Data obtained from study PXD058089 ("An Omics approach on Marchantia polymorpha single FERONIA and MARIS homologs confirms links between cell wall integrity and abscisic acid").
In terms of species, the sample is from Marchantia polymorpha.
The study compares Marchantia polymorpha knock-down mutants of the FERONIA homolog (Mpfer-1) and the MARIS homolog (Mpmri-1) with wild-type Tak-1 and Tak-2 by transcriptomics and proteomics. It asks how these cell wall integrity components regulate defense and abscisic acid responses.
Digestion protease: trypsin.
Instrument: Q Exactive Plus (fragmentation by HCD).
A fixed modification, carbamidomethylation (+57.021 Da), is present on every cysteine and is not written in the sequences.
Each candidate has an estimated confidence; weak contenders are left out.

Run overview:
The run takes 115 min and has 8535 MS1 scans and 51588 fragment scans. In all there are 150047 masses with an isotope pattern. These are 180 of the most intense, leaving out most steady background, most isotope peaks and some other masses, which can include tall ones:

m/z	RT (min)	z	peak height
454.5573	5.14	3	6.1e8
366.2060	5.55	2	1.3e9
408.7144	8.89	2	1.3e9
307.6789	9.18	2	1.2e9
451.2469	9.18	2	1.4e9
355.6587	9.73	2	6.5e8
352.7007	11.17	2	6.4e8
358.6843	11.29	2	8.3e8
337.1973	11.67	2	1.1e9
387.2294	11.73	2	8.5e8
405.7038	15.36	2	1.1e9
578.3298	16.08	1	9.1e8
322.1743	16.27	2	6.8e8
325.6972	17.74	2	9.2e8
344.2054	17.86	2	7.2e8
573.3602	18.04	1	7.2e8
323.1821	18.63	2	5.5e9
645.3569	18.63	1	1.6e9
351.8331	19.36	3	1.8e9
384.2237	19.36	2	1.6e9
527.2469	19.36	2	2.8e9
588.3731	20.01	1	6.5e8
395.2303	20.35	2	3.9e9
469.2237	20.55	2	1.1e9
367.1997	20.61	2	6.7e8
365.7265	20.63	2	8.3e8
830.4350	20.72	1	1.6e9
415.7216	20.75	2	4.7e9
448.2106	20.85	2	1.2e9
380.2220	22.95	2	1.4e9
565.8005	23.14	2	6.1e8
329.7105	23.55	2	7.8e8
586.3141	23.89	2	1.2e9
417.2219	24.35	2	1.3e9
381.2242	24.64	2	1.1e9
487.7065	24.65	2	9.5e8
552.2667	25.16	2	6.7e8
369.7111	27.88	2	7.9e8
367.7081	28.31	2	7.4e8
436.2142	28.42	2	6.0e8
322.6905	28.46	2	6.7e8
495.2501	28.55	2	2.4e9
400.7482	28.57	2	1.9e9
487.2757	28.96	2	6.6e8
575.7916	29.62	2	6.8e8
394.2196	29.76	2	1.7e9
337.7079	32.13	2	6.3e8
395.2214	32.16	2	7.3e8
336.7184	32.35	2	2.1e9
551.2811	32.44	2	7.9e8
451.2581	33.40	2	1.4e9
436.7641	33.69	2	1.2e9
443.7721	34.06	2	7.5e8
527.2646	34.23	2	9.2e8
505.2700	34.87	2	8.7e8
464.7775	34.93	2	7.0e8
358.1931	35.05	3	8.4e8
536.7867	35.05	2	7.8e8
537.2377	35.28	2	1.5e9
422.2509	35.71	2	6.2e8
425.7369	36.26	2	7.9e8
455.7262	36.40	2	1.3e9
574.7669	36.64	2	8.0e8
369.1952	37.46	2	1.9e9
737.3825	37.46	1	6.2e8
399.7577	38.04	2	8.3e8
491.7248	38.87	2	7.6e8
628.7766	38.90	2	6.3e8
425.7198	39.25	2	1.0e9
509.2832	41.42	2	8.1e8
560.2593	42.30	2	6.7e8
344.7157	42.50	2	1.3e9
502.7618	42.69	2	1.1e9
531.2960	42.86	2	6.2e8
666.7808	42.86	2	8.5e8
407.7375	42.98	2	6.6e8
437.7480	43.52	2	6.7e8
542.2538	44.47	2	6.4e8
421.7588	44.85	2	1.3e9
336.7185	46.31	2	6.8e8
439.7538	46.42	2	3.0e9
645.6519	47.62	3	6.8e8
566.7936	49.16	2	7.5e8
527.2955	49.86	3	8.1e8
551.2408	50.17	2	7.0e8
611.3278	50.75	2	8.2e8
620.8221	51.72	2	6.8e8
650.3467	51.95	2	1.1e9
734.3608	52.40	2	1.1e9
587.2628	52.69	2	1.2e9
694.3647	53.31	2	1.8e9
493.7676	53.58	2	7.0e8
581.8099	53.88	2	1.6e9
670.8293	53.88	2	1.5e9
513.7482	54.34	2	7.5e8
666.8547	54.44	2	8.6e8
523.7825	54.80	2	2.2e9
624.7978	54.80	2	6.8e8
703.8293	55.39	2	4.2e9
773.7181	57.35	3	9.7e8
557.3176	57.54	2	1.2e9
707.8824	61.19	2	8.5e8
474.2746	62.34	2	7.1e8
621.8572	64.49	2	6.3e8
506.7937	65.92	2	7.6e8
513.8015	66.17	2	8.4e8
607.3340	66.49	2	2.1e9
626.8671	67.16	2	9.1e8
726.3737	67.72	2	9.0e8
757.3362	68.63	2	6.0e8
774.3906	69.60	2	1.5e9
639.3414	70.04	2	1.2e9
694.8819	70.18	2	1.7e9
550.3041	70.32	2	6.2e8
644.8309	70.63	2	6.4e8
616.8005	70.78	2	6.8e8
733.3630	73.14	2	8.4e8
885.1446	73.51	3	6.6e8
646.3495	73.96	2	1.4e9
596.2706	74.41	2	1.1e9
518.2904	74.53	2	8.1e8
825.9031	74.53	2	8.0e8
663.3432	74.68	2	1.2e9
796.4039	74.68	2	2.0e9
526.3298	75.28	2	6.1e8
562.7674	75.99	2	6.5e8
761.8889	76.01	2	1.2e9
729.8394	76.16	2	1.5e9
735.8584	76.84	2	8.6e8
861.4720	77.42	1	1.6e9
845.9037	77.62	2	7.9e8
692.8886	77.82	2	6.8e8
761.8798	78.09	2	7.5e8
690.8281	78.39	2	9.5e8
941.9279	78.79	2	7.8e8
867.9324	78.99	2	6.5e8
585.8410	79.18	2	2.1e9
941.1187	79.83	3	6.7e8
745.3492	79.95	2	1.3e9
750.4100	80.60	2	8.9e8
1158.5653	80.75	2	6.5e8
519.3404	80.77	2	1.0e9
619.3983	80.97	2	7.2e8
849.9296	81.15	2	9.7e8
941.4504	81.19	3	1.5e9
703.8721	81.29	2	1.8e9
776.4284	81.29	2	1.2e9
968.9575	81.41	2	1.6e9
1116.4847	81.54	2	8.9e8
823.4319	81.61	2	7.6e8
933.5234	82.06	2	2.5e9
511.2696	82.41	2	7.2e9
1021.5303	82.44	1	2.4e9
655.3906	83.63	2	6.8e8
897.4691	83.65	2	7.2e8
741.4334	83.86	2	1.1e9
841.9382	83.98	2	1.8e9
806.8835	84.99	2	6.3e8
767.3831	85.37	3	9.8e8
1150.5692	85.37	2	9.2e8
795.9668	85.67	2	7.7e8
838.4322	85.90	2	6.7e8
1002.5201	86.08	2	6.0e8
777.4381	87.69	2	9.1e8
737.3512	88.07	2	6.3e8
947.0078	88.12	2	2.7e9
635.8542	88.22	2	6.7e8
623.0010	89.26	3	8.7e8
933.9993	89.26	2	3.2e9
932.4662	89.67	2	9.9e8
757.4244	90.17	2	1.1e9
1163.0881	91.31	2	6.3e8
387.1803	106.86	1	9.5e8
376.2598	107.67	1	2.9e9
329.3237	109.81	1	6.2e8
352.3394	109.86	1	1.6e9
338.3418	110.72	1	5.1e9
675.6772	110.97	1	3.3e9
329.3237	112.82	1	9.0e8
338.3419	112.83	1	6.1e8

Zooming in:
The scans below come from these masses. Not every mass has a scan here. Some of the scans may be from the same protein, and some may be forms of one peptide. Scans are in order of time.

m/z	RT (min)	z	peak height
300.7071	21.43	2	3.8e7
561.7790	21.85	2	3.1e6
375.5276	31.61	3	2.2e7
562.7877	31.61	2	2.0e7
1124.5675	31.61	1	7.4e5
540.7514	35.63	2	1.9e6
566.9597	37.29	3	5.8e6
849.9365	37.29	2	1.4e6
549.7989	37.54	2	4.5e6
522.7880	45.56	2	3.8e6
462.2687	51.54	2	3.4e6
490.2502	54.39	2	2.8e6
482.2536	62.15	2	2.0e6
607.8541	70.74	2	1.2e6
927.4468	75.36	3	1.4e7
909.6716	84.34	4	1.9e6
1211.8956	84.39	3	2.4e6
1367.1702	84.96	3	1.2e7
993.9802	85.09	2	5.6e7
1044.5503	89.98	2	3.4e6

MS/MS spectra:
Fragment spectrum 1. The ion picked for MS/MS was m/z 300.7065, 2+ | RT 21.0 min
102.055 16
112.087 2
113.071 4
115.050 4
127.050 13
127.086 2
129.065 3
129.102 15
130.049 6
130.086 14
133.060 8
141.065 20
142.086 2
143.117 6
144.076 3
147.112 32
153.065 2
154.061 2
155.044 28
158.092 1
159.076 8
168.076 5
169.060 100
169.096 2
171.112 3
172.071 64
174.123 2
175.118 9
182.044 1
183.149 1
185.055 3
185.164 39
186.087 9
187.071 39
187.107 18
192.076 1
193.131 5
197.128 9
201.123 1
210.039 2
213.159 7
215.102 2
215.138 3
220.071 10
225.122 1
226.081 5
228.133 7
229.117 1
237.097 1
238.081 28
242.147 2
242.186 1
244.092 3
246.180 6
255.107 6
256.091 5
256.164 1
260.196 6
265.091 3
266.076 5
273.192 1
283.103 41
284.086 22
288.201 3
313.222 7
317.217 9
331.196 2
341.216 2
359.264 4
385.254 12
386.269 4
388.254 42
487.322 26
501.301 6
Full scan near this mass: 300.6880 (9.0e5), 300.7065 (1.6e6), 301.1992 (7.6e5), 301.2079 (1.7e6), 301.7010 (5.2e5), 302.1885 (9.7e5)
ID: unidentified

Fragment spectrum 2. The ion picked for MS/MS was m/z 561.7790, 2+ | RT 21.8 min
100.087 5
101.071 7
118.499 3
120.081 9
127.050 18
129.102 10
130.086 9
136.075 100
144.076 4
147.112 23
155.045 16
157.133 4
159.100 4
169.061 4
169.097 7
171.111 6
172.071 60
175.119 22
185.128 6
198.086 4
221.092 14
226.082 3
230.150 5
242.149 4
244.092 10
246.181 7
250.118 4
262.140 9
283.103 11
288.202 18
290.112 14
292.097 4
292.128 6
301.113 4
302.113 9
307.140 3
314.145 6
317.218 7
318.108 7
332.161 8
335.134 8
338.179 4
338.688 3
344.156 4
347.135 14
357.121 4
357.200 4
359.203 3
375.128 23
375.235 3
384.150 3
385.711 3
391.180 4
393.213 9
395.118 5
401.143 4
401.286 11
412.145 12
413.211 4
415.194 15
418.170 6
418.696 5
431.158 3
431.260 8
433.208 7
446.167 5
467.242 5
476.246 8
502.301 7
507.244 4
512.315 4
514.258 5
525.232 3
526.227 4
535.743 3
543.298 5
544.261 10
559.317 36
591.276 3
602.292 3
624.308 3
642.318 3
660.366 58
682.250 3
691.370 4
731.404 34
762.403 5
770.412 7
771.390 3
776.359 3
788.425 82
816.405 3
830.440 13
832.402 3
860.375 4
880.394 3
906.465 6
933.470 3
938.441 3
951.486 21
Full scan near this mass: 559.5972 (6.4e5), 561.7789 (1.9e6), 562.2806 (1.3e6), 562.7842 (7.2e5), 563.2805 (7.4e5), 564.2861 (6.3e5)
ID: GNYGATGANAVK, 99%
Protein: SAM domain-containing protein (AXG93_115s1890, A0A176W5Z2)
Peaks accounted for: y1-H2O 129.102, y1-NH3 130.086, imm. Y 136.075, a2 144.076, y1 147.112, b2-NH3 155.045, internal AV 171.111, b2 172.071, internal YG 221.092, y2 246.181, internal YGA 292.128, a3 307.140, internal GANA 314.145, y3 317.218, b3-NH3 318.108, b3 335.134, internal TGAN 344.156, y8-H2O^2 357.200, b4-NH3 375.128, y9-H2O^2 385.711, y4 431.260, b5-NH3 446.167, y10-H2O^2 467.242, y10^2 476.246, y5 502.301, y6 559.317, y7 660.366, y8 731.404, y9-H2O 770.412, y9-NH3 771.390, y9 788.425, y10-H2O 933.470, y10 951.486

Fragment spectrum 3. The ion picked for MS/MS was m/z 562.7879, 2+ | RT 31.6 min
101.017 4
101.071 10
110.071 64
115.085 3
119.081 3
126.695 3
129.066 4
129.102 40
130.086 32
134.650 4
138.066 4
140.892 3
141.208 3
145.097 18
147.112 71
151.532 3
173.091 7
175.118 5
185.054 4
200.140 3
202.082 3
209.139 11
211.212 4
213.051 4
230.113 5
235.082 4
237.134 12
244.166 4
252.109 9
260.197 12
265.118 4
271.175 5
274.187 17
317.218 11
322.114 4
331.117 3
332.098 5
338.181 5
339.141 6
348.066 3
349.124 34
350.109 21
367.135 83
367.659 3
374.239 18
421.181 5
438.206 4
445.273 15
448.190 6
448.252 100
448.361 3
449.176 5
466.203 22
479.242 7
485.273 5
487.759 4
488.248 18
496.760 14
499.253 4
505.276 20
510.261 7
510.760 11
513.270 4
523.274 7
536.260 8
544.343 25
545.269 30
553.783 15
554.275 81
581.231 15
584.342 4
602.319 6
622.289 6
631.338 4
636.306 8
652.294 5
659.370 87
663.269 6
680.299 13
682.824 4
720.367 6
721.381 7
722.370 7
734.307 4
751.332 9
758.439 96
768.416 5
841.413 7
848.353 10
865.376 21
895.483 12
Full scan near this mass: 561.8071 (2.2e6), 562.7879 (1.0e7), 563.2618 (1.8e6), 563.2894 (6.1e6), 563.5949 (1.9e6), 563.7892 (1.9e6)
ID: DNHVDVAGGIK, 99%
Protein: nicotinate-nucleotide diphosphorylase (carboxylating) (AXG93_3036s1260, A0A176W7N6)
Peaks accounted for: internal AG-CO 101.071, imm. H 110.071, internal AG 129.066, y1-H2O 129.102, y1-NH3 130.086, y1 147.112, a2 202.082, internal HV-CO 209.139, b2-NH3 213.051, internal HV 237.134, internal NH 252.109, y2 260.197, y3 317.218, a3 339.141, b3-H2O 349.124, b3-NH3 350.109, b3 367.135, b7-NH3^2 367.659, y4 374.239, a4 438.206, y5 445.273, b4-H2O 448.190, y9^2 448.252, b4-NH3 449.176, b4 466.203, y10-NH3^2 496.760, y10^2 505.276, y6 544.343, prec-H2O^2 553.783, prec-NH3^2 554.275, b5 581.231, y7 659.370, b6-NH3 663.269, b6 680.299, b7-NH3 734.307, b7 751.332, y8 758.439, b9-NH3 848.353, b9 865.376

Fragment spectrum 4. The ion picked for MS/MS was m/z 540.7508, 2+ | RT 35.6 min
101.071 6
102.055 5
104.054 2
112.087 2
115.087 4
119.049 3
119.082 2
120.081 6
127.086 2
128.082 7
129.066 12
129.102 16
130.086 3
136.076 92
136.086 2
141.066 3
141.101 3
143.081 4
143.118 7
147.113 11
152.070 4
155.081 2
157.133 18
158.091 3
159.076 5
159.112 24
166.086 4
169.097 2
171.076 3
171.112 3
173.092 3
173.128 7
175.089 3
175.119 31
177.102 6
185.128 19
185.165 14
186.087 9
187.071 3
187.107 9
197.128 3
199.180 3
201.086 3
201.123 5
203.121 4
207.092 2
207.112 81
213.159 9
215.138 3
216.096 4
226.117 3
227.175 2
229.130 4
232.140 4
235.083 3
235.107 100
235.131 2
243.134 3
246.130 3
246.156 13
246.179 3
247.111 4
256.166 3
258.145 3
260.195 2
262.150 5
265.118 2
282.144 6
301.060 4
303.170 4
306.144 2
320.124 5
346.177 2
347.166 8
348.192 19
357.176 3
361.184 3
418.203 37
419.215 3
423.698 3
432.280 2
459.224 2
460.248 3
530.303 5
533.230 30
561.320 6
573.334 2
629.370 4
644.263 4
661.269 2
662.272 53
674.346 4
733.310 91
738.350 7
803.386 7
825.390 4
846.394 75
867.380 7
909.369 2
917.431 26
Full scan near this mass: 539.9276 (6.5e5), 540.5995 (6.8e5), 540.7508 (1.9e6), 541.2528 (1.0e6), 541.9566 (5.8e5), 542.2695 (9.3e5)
ID: YALAEDAGDR, 99%
Protein: nicotinate-nucleotide diphosphorylase (carboxylating) (AXG93_3036s1260, A0A176W7N6)
Peaks accounted for: internal AG-CO 101.071, imm. E 102.055, imm. R-NH3 112.087, internal AG 129.066, imm. Y 136.076, internal AL-CO 157.133, y1-NH3 158.091, internal DA-CO 159.076, internal AE-CO 173.092, y1 175.119, internal AL 185.128, internal DA 187.071, internal AE 201.086, a2 207.112, b2 235.107, internal ALA 256.166, y3 347.166, b3 348.192, y4 418.203, y8^2 423.698, y5 533.230, y6-H2O 644.263, y6 662.272, y7 733.310, y8 846.394, y9 917.431

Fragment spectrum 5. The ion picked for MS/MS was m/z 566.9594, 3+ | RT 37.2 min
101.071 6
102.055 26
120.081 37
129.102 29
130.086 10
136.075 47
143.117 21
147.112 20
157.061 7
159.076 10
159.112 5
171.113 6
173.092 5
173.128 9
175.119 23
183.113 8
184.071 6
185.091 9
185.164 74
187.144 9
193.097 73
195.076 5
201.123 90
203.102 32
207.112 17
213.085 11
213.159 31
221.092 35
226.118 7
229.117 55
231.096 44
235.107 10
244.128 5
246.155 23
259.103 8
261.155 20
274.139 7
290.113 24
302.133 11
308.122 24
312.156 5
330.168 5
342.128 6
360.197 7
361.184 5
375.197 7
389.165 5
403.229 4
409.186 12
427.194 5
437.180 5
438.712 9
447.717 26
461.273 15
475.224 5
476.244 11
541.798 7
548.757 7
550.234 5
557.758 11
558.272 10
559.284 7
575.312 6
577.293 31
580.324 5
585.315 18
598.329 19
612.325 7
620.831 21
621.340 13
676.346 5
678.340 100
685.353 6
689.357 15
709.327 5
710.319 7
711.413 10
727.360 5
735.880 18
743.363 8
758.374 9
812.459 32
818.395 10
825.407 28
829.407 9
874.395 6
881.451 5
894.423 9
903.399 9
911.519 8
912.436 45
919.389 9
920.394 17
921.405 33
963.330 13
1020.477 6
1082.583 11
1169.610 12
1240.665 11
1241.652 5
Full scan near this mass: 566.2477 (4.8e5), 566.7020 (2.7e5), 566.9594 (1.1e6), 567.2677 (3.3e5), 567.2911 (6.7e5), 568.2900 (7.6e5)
ID: VETEASGNVTLHTVNK, 99%
Protein: nicotinate-nucleotide diphosphorylase (carboxylating) (AXG93_3036s1260, A0A176W7N6)
Peaks accounted for: imm. E 102.055, y1-H2O 129.102, y1-NH3 130.086, y1 147.112, a2 201.123, b2 229.117, y2-NH3 244.128, internal SGN 259.103, y2 261.155, internal TEA 302.133, b3-H2O 312.156, b3 330.168, internal TEAS 389.165, y4 461.273, y10^2 541.798, y5-H2O 580.324, y11^2 585.315, y5 598.329, y12-NH3^2 612.325, y12^2 620.831, y13-H2O^2 676.346, y13^2 685.353, y6 711.413, y14-NH3^2 727.360, y14^2 735.880, y7 812.459, y8 911.519, y10 1082.583, y11 1169.610, y12 1240.665

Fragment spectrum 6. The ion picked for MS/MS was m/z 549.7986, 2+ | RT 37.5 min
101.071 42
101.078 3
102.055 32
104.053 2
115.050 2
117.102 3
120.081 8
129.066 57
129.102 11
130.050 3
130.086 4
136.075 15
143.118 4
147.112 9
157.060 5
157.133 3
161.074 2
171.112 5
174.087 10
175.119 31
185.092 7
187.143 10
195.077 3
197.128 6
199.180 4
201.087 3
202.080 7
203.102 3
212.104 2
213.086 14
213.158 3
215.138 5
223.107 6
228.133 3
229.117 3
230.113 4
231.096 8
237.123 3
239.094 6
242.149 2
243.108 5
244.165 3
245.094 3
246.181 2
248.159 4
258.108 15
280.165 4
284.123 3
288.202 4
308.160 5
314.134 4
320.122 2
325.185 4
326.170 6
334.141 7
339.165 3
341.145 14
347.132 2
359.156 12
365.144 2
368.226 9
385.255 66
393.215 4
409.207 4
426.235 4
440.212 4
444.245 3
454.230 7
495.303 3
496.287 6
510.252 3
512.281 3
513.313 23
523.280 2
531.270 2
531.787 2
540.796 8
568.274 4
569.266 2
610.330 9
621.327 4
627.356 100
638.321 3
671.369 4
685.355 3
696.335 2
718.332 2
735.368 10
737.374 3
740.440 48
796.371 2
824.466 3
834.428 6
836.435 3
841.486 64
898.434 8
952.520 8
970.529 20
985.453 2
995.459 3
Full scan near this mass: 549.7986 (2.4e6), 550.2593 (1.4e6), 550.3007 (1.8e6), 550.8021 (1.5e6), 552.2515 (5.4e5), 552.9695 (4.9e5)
ID: GAETLNQPLR, 99%
Protein: Phosphatidic acid phosphatase type 2/haloperoxidase domain-containing protein (MARPO_0216s0003, A0A2R6VZX4)
Peaks accounted for: a2 101.071, imm. E 102.055, b2 129.066, y1 175.119, internal TL-CO 187.143, internal TL-H2O 197.128, internal AE 201.087, internal ET-CO 203.102, internal ET-H2O 213.086, internal TL 215.138, internal LN 228.133, a3 230.113, internal ET 231.096, internal NQ 243.108, b3 258.108, y2 288.202, b4-H2O 341.145, b4 359.156, y3-NH3 368.226, y3 385.255, b5-H2O 454.230, y4-H2O 495.303, y4-NH3 496.287, y9-H2O^2 512.281, y4 513.313, prec-H2O^2 540.796, b6-H2O 568.274, y5-NH3 610.330, y5 627.356, b7-H2O 696.335, y6 740.440, y7-NH3 824.466, y7 841.486, y8-H2O 952.520, y8 970.529
Probable co-eluting peptide: NSYNDLM(ox)VK (2+), giving y1 147.112, b2 202.080, y2 246.181, b3 365.144, y3 393.215, y5 621.327, y6 735.368, y7 898.434

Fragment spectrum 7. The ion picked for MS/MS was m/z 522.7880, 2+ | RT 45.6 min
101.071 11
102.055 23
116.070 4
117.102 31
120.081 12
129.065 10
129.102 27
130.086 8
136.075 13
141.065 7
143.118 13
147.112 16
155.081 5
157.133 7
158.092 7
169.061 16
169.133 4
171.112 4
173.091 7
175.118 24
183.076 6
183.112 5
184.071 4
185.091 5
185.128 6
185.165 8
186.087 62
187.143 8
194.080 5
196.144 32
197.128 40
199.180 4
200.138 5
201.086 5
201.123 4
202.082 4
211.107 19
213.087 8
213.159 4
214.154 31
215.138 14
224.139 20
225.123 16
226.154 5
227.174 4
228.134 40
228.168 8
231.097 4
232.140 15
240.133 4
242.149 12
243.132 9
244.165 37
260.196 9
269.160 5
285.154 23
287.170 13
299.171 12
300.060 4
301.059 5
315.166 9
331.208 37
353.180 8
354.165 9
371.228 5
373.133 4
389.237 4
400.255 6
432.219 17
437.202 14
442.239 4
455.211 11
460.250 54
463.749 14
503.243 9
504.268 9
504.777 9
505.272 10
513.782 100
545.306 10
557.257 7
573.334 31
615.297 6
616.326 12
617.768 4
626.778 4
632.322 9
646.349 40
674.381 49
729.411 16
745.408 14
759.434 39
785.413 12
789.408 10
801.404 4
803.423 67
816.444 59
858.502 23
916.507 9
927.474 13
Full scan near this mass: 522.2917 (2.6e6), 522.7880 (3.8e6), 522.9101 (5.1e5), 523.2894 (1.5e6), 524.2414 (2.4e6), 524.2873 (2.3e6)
ID: QLETIEGVR, 99%
Protein: AMP-activated protein kinase glycogen-binding domain-containing protein (Mp_7g03320, A0AAF6BVQ0)
Peaks accounted for: a1 101.071, imm. E 102.055, y1-NH3 158.092, y1 175.118, a2 214.154, b2-H2O 224.139, b2-NH3 225.123, b2 242.149, y5^2 287.170, y3 331.208, b3-H2O 353.180, b3-NH3 354.165, y4-H2O 442.239, b4-NH3 455.211, y4 460.250, prec-H2O^2 513.782, y5 573.334, y6 674.381, y7-H2O 785.413, y7 803.423, y8 916.507
Probable co-eluting peptide: GSGILISGDPK (2+), giving y1 147.112, b3 202.082, y2 244.165, b4 315.166, y5 503.243, y6 616.326, y7 729.411

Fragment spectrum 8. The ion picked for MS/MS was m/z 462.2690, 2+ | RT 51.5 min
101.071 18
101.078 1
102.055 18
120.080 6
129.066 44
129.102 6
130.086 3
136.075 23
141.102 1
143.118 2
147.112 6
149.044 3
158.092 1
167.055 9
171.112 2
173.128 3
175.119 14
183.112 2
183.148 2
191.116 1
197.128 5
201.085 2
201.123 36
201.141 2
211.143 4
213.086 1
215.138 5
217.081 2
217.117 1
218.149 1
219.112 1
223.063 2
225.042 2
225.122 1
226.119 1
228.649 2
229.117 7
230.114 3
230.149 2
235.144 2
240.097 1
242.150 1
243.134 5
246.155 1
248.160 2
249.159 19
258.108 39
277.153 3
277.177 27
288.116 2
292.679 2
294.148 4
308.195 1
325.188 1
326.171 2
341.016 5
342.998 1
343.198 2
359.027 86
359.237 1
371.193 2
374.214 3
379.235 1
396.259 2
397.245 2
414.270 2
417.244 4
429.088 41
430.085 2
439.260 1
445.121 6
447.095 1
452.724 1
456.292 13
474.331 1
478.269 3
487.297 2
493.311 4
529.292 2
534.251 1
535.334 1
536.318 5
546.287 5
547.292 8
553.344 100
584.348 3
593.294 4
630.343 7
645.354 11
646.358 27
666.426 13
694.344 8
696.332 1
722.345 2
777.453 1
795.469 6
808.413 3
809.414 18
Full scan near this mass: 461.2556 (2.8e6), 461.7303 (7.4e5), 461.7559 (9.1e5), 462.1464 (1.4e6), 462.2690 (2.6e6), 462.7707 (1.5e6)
ID: GAELPPIAR, 99%
Protein: Phosphatidic acid phosphatase type 2/haloperoxidase domain-containing protein (MARPO_0216s0003, A0A2R6VZX4)
Peaks accounted for: a2 101.071, imm. E 102.055, b2 129.066, y1-NH3 158.092, y1 175.119, y4^2 228.649, a3 230.114, b3-H2O 240.097, y2 246.155, b3 258.108, y5^2 277.177, internal LPP 308.195, a4 343.198, y3 359.237, b4 371.193, internal PPIA 379.235, y4-NH3 439.260, y4 456.292, y5-NH3 536.318, b6-H2O 547.292, y5 553.344, y6 666.426, y7-H2O 777.453, y7 795.469

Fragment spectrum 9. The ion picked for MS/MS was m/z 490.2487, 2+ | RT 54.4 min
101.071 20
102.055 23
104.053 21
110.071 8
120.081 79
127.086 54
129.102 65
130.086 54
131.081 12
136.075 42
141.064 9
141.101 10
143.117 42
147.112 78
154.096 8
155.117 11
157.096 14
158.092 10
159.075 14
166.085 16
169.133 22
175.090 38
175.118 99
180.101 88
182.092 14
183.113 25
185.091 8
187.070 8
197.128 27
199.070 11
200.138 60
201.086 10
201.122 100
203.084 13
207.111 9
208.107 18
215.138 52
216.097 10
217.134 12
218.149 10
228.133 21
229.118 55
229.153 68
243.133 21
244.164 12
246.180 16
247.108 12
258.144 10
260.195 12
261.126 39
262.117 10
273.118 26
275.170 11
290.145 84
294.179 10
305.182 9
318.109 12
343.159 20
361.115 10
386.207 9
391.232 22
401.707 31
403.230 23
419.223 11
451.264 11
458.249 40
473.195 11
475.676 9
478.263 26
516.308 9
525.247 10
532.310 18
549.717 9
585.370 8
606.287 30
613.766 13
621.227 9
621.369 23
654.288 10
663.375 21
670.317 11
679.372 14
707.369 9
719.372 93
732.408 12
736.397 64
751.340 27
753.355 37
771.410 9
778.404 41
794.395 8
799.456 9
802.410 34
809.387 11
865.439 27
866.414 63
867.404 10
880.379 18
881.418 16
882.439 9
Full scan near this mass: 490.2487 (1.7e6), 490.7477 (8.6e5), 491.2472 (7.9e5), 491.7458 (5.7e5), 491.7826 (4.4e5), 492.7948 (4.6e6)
ID: IM(ox)LDNMVK, 90%
Protein: nicotinate-nucleotide diphosphorylase (carboxylating) (AXG93_3036s1260, A0A176W7N6)
Peaks accounted for: imm. M 104.053, y1-H2O 129.102, y1-NH3 130.086, y1 147.112, b2-CH4SO 197.128, y2-NH3 229.153, y2 246.180, b2 261.126, prec-CH4SO^2 458.249, y5 606.287, b6-CH4SO 670.317, y6 719.372, y7-CH4SO 802.410, y7 866.414

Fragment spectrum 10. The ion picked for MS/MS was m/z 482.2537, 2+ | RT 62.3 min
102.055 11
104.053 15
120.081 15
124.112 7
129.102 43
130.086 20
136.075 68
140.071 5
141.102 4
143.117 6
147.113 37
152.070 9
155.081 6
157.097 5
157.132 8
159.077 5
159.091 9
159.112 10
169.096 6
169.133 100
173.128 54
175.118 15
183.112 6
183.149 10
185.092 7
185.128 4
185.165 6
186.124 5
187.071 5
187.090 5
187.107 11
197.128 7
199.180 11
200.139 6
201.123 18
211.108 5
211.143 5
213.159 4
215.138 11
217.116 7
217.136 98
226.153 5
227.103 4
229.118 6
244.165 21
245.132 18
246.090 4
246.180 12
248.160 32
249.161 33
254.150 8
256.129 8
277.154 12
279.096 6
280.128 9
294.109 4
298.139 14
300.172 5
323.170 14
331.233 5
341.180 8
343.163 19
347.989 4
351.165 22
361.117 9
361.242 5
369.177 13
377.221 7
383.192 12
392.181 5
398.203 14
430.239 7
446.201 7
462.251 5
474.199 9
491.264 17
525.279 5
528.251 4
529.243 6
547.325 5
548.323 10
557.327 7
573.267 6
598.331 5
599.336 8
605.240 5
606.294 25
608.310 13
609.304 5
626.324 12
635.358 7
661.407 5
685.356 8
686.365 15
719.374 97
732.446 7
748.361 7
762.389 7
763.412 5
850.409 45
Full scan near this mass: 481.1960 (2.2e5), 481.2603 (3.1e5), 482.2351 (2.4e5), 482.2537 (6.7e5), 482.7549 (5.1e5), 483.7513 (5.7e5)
Against scan 9, this peptide measures about 15.99 Da lighter. Recurring here: scan 9's y1, y2, y5 and y6. Moved by the same mass: that scan's b2 to 245.132, y7 to 850.409.
ID: IMLDNMVK, 99%
Protein: nicotinate-nucleotide diphosphorylase (carboxylating) (AXG93_3036s1260, A0A176W7N6)
Peaks accounted for: imm. M 104.053, y1-H2O 129.102, y1-NH3 130.086, y1 147.113, a2 217.136, b2 245.132, y2 246.180, internal LDN 343.163, internal DNM 361.117, y3 377.221, internal MLDN 474.199, y4 491.264, y5 606.294, y6 719.374, y7 850.409

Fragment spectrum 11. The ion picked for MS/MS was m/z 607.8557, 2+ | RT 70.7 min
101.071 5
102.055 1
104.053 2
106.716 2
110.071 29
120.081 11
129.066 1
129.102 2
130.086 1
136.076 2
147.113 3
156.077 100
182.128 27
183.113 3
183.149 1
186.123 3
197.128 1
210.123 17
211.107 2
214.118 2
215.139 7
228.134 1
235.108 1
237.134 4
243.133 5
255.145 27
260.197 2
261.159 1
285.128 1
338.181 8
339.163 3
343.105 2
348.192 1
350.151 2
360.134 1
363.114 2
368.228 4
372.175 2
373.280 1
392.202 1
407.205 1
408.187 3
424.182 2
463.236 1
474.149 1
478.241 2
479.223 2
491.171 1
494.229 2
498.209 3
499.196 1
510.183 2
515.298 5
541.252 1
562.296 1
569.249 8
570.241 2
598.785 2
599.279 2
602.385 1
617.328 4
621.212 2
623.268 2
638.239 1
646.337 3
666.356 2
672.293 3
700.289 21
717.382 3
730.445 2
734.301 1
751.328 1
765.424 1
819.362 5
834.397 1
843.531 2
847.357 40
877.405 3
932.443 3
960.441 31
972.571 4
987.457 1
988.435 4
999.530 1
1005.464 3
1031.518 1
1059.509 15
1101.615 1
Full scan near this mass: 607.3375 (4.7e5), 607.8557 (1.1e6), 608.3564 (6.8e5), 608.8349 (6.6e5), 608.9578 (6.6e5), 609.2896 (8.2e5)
ID: LEELQQTLLK, 90%
Protein: AMP-activated protein kinase glycogen-binding domain-containing protein (Mp_7g03320, A0AAF6BVQ0)
Peaks accounted for: imm. Q 101.071, imm. E 102.055, y1-H2O 129.102, y1-NH3 130.086, y1 147.113, a2 215.139, b2 243.133, y2 260.197, b3 372.175, y3 373.280, y5 602.385, y6 730.445, y7 843.531, y8 972.571, y9 1101.615

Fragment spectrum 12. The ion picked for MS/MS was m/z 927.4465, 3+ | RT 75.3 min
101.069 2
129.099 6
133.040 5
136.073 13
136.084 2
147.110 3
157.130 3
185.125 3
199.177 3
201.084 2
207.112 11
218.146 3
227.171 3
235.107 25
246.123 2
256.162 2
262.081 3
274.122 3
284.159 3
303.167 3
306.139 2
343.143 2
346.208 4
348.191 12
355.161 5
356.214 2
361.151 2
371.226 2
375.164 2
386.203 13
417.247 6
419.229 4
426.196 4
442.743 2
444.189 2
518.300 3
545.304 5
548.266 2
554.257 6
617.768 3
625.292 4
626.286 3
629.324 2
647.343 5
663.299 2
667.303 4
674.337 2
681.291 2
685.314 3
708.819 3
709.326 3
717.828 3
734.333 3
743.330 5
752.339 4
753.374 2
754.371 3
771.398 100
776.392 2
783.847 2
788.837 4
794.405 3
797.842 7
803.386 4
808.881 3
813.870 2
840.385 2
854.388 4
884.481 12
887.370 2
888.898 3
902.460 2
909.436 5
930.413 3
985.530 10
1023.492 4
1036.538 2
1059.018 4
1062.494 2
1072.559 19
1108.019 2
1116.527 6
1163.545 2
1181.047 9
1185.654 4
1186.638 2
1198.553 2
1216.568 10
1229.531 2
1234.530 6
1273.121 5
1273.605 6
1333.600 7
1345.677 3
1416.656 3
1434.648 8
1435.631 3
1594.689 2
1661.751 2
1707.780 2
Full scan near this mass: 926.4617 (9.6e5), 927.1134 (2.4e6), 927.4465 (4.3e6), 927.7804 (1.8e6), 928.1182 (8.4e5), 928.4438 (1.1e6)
ID: YALAEDAGDRGDVTCLSTIPEQAQAK isolated at M+1, 99%
Protein: nicotinate-nucleotide diphosphorylase (carboxylating) (AXG93_3036s1260, A0A176W7N6)
Peaks accounted for: imm. Q 101.069, a2 207.112, y2 218.146, b2 235.107, internal CL 274.122, internal VTC-H2O 343.143, y3 346.208, b3 348.191, internal PEQ 355.161, internal VTC 361.151, y7^2 386.203, y4 417.247, b4 419.229, internal PEQA 426.196, y8^2 442.743, y5 545.304, b5 548.266, internal PEQAQ 554.257, b12^2 617.768, internal PEQAQA 625.292, b6 663.299, b13^2 667.303, y6 674.337, b14-H2O^2 708.819, b14-H2O^2 iso1 709.326, b14^2 717.828, b7 734.333, y7-NH3 754.371, y7 771.398, b15-H2O^2 788.837, b15^2 797.842, b16^2 854.388, y8 884.481, b17-H2O^2 888.898, y9 985.530, y19^2 1023.492, y20^2 1059.018, b10 1062.494, y10 1072.559, y21-NH3^2 1108.019, y21^2 1116.527, y22^2 1181.047, y11 1185.654, y23^2 1216.568, b12 1234.530, y24^2 1273.121, b13 1333.600, y12 1345.677, b14-H2O 1416.656, b14 1434.648, b15 1594.689, b16 1707.780

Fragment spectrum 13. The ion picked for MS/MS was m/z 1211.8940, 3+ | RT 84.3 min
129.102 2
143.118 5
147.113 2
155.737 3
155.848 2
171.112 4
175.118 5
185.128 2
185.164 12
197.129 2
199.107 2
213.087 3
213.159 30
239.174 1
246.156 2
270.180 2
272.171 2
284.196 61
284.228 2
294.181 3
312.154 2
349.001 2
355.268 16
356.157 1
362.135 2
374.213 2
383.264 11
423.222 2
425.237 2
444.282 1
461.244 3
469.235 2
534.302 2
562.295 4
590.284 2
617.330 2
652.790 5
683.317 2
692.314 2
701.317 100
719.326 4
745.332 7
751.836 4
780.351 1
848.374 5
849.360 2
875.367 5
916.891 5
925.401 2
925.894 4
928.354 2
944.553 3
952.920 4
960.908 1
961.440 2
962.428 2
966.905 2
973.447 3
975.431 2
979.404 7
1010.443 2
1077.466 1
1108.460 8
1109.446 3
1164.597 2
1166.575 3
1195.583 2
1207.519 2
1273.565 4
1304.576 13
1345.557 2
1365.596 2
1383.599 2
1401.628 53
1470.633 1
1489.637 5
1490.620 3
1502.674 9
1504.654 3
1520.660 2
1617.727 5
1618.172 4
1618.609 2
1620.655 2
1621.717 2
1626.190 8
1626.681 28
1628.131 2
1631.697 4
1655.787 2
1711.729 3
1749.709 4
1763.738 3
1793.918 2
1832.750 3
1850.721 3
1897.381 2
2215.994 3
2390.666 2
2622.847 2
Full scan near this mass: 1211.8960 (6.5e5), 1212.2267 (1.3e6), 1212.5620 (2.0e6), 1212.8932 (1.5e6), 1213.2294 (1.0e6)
ID: VLAVPDVIHPGAADNADTDMETPPVEMEEESGAAR, 99%
Protein: SAM domain-containing protein (AXG93_115s1890, A0A176W5Z2)
Peaks accounted for: internal AV-CO 143.118, internal AV 171.112, y1 175.118, internal LA 185.128, a2 185.164, internal VP 197.129, internal TP 199.107, internal PD 213.087, b2 213.159, y2 246.156, b3 284.196, internal PPV 294.181, internal VPD 312.154, a4 355.268, internal MET 362.135, y4 374.213, b4 383.264, internal PPVE 423.222, internal PDVI 425.237, y5 461.244, internal PDVIH 562.295, y6 590.284, y12^2 652.790, y13-H2O^2 692.314, y13^2 701.317, y7 719.326, y14^2 751.836, y8 848.374, b9 944.553, y9 979.404, y10 1108.460, y11 1207.519, y12 1304.576, y26^2 1345.557, y13 1401.628, y28^2 1470.633, y14 1502.674, b31-H2O^2 1621.717, y31^2 1626.190, y31^2 iso1 1626.681, y15 1631.697, b22-NH3 2215.994

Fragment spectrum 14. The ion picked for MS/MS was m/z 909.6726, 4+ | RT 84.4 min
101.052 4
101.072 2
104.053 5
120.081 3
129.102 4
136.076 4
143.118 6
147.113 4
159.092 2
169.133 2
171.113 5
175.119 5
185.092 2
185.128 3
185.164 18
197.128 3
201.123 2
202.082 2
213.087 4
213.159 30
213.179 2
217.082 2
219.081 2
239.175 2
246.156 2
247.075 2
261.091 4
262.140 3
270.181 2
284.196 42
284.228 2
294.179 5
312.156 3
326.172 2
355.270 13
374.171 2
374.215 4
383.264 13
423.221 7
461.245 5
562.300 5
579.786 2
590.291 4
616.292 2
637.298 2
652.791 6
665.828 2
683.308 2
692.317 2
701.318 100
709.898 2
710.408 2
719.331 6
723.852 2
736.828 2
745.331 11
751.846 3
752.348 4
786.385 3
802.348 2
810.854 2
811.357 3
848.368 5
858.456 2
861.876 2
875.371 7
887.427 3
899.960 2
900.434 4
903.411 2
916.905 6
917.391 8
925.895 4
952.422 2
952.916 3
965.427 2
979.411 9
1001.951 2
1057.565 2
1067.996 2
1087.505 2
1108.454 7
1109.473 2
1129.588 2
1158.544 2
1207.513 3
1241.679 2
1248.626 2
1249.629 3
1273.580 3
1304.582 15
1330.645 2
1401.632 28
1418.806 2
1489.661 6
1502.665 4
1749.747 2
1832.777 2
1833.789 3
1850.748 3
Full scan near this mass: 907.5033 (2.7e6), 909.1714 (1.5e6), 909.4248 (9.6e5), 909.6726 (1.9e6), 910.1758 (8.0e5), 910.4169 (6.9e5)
ID: VLAVPDVIHPGAADNADTDMETPPVEMEEESGAAR isolated at M+2, 75% / VLAVPDVIHPGAADN(deam)ADTDMETPPVEMEEESGAAR isolated at M+1, 15%
A deamidated peptide is hard to tell from a heavier isotope of the unmodified one.
Protein: SAM domain-containing protein (AXG93_115s1890, A0A176W5Z2)
Peaks accounted for (top candidate): imm. M 104.053, internal AV-CO 143.118, internal VP-CO 169.133, internal AV 171.113, y1 175.119, internal PD-CO 185.092, internal LA 185.128, a2 185.164, internal VP 197.128, internal PD 213.087, b2 213.159, internal DT 217.082, internal DM-CO 219.081, y2 246.156, internal DM 247.075, internal ME 261.091, b3 284.196, internal PPV 294.179, internal VPD 312.156, internal PVE 326.172, a4 355.270, y4 374.215, b4 383.264, internal PPVE 423.221, y5 461.245, internal PDVIH 562.300, y6 590.291, y12^2 652.791, internal PPVEME 683.308, y13-H2O^2 692.317, y13^2 701.318, y7 719.331, y14^2 751.846, y14^2 iso1 752.348, y8 848.368, y9 979.411, y10 1108.454, y11 1207.513, y12 1304.582, y13 1401.632, y14 1502.665

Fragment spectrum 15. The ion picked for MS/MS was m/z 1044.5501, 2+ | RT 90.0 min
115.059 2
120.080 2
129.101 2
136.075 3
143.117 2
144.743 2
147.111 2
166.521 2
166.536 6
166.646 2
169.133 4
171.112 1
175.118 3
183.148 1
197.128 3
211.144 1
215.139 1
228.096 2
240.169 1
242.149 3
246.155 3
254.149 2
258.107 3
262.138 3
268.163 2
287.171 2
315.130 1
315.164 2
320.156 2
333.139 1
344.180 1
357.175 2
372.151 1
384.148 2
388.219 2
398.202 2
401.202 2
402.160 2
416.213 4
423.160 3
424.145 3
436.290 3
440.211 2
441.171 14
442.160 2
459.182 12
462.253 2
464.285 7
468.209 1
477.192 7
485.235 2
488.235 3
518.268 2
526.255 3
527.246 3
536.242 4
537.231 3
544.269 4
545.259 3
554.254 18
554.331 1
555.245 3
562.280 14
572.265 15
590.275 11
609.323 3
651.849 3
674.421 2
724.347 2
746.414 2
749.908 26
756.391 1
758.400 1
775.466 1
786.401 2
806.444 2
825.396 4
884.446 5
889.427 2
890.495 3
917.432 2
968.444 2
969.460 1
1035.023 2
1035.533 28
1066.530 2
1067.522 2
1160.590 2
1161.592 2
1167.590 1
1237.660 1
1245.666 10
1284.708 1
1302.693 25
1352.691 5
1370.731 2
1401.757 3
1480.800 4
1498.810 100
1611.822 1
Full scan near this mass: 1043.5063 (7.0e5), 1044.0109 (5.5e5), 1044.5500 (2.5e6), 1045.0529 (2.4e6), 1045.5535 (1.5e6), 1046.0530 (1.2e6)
ID: SSTGSGIPVGPIPLTDFTVDK, 99%
Protein: Uncharacterized protein (AXG93_1520s1430, A0A176VGD1)
Peaks accounted for: imm. F 120.080, y1-H2O 129.101, internal GI-CO 143.117, y1 147.111, internal PV-CO 169.133, internal GI 171.112, internal IP-CO 183.148, internal PV 197.128, internal IP 211.144, internal LT 215.139, internal PVG 254.149, b3-H2O 258.107, y2 262.138, internal GIP 268.163, b4-H2O 315.130, internal GSGI 315.164, b4 333.139, y3-NH3 344.180, b5-H2O 402.160, b6-H2O 459.182, y4 462.253, internal PVGPI 464.285, b6 477.192, a7 562.280, b7-H2O 572.265, b7 590.275, y5 609.323, y12^2 651.849, y6 724.347, y14^2 749.908, a9 758.400, b9 786.401, y15^2 806.444, y7 825.396, y9 1035.533, y11 1245.666, y12 1302.693, y13 1401.757, y14-H2O 1480.800, y14 1498.810

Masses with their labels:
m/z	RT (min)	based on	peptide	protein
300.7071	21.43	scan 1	not assigned	-
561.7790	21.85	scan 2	GNYGATGANAVK	SAM domain-containing protein (A0A176W5Z2)
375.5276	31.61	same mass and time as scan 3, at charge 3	DNHVDVAGGIK	nicotinate-nucleotide diphosphorylase (carboxylating) (A0A176W7N6)
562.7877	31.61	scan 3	DNHVDVAGGIK	nicotinate-nucleotide diphosphorylase (carboxylating) (A0A176W7N6)
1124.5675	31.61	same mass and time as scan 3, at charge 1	DNHVDVAGGIK	nicotinate-nucleotide diphosphorylase (carboxylating) (A0A176W7N6)
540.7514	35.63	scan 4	YALAEDAGDR	nicotinate-nucleotide diphosphorylase (carboxylating) (A0A176W7N6)
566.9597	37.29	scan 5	VETEASGNVTLHTVNK	nicotinate-nucleotide diphosphorylase (carboxylating) (A0A176W7N6)
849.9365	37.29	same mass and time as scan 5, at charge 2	VETEASGNVTLHTVNK	nicotinate-nucleotide diphosphorylase (carboxylating) (A0A176W7N6)
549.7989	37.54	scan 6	GAETLNQPLR	Phosphatidic acid phosphatase type 2/haloperoxidase domain-containing protein (A0A2R6VZX4)
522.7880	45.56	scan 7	QLETIEGVR	AMP-activated protein kinase glycogen-binding domain-containing protein (A0AAF6BVQ0)
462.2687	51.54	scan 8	GAELPPIAR	Phosphatidic acid phosphatase type 2/haloperoxidase domain-containing protein (A0A2R6VZX4)
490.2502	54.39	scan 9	IM(ox)LDNMVK	nicotinate-nucleotide diphosphorylase (carboxylating) (A0A176W7N6)
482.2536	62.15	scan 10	IMLDNMVK	nicotinate-nucleotide diphosphorylase (carboxylating) (A0A176W7N6)
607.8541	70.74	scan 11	LEELQQTLLK	AMP-activated protein kinase glycogen-binding domain-containing protein (A0AAF6BVQ0)
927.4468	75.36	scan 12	YALAEDAGDRGDVTCLSTIPEQAQAK isolated at M+1	nicotinate-nucleotide diphosphorylase (carboxylating) (A0A176W7N6)
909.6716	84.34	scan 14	VLAVPDVIHPGAADNADTDMETPPVEMEEESGAAR isolated at M+2 (uncertain)	SAM domain-containing protein (A0A176W5Z2)
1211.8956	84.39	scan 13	VLAVPDVIHPGAADNADTDMETPPVEMEEESGAAR	SAM domain-containing protein (A0A176W5Z2)
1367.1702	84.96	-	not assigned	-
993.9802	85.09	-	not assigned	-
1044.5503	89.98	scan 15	SSTGSGIPVGPIPLTDFTVDK	Uncharacterized protein (A0A176VGD1)

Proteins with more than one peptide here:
- Scans 2, 13 and 14: 2 peptides of SAM domain-containing protein (AXG93_115s1890, A0A176W5Z2). These scans cover residues 185-196 and 233-267 of its 443 residues.
- Scans 3, 4, 5, 9, 10 and 12: 5 peptides of nicotinate-nucleotide diphosphorylase (carboxylating) (AXG93_3036s1260, A0A176W7N6). These scans cover residues 226-251, 378-388, 434-441 and 464-479 of its 514 residues.
- Scans 6 and 8: 2 peptides of Phosphatidic acid phosphatase type 2/haloperoxidase domain-containing protein (MARPO_0216s0003, A0A2R6VZX4). These scans cover residues 20-38 of its 326 residues.
- Scans 7 and 11: 2 peptides of AMP-activated protein kinase glycogen-binding domain-containing protein (Mp_7g03320, A0AAF6BVQ0). These scans cover residues 208-226 of its 310 residues.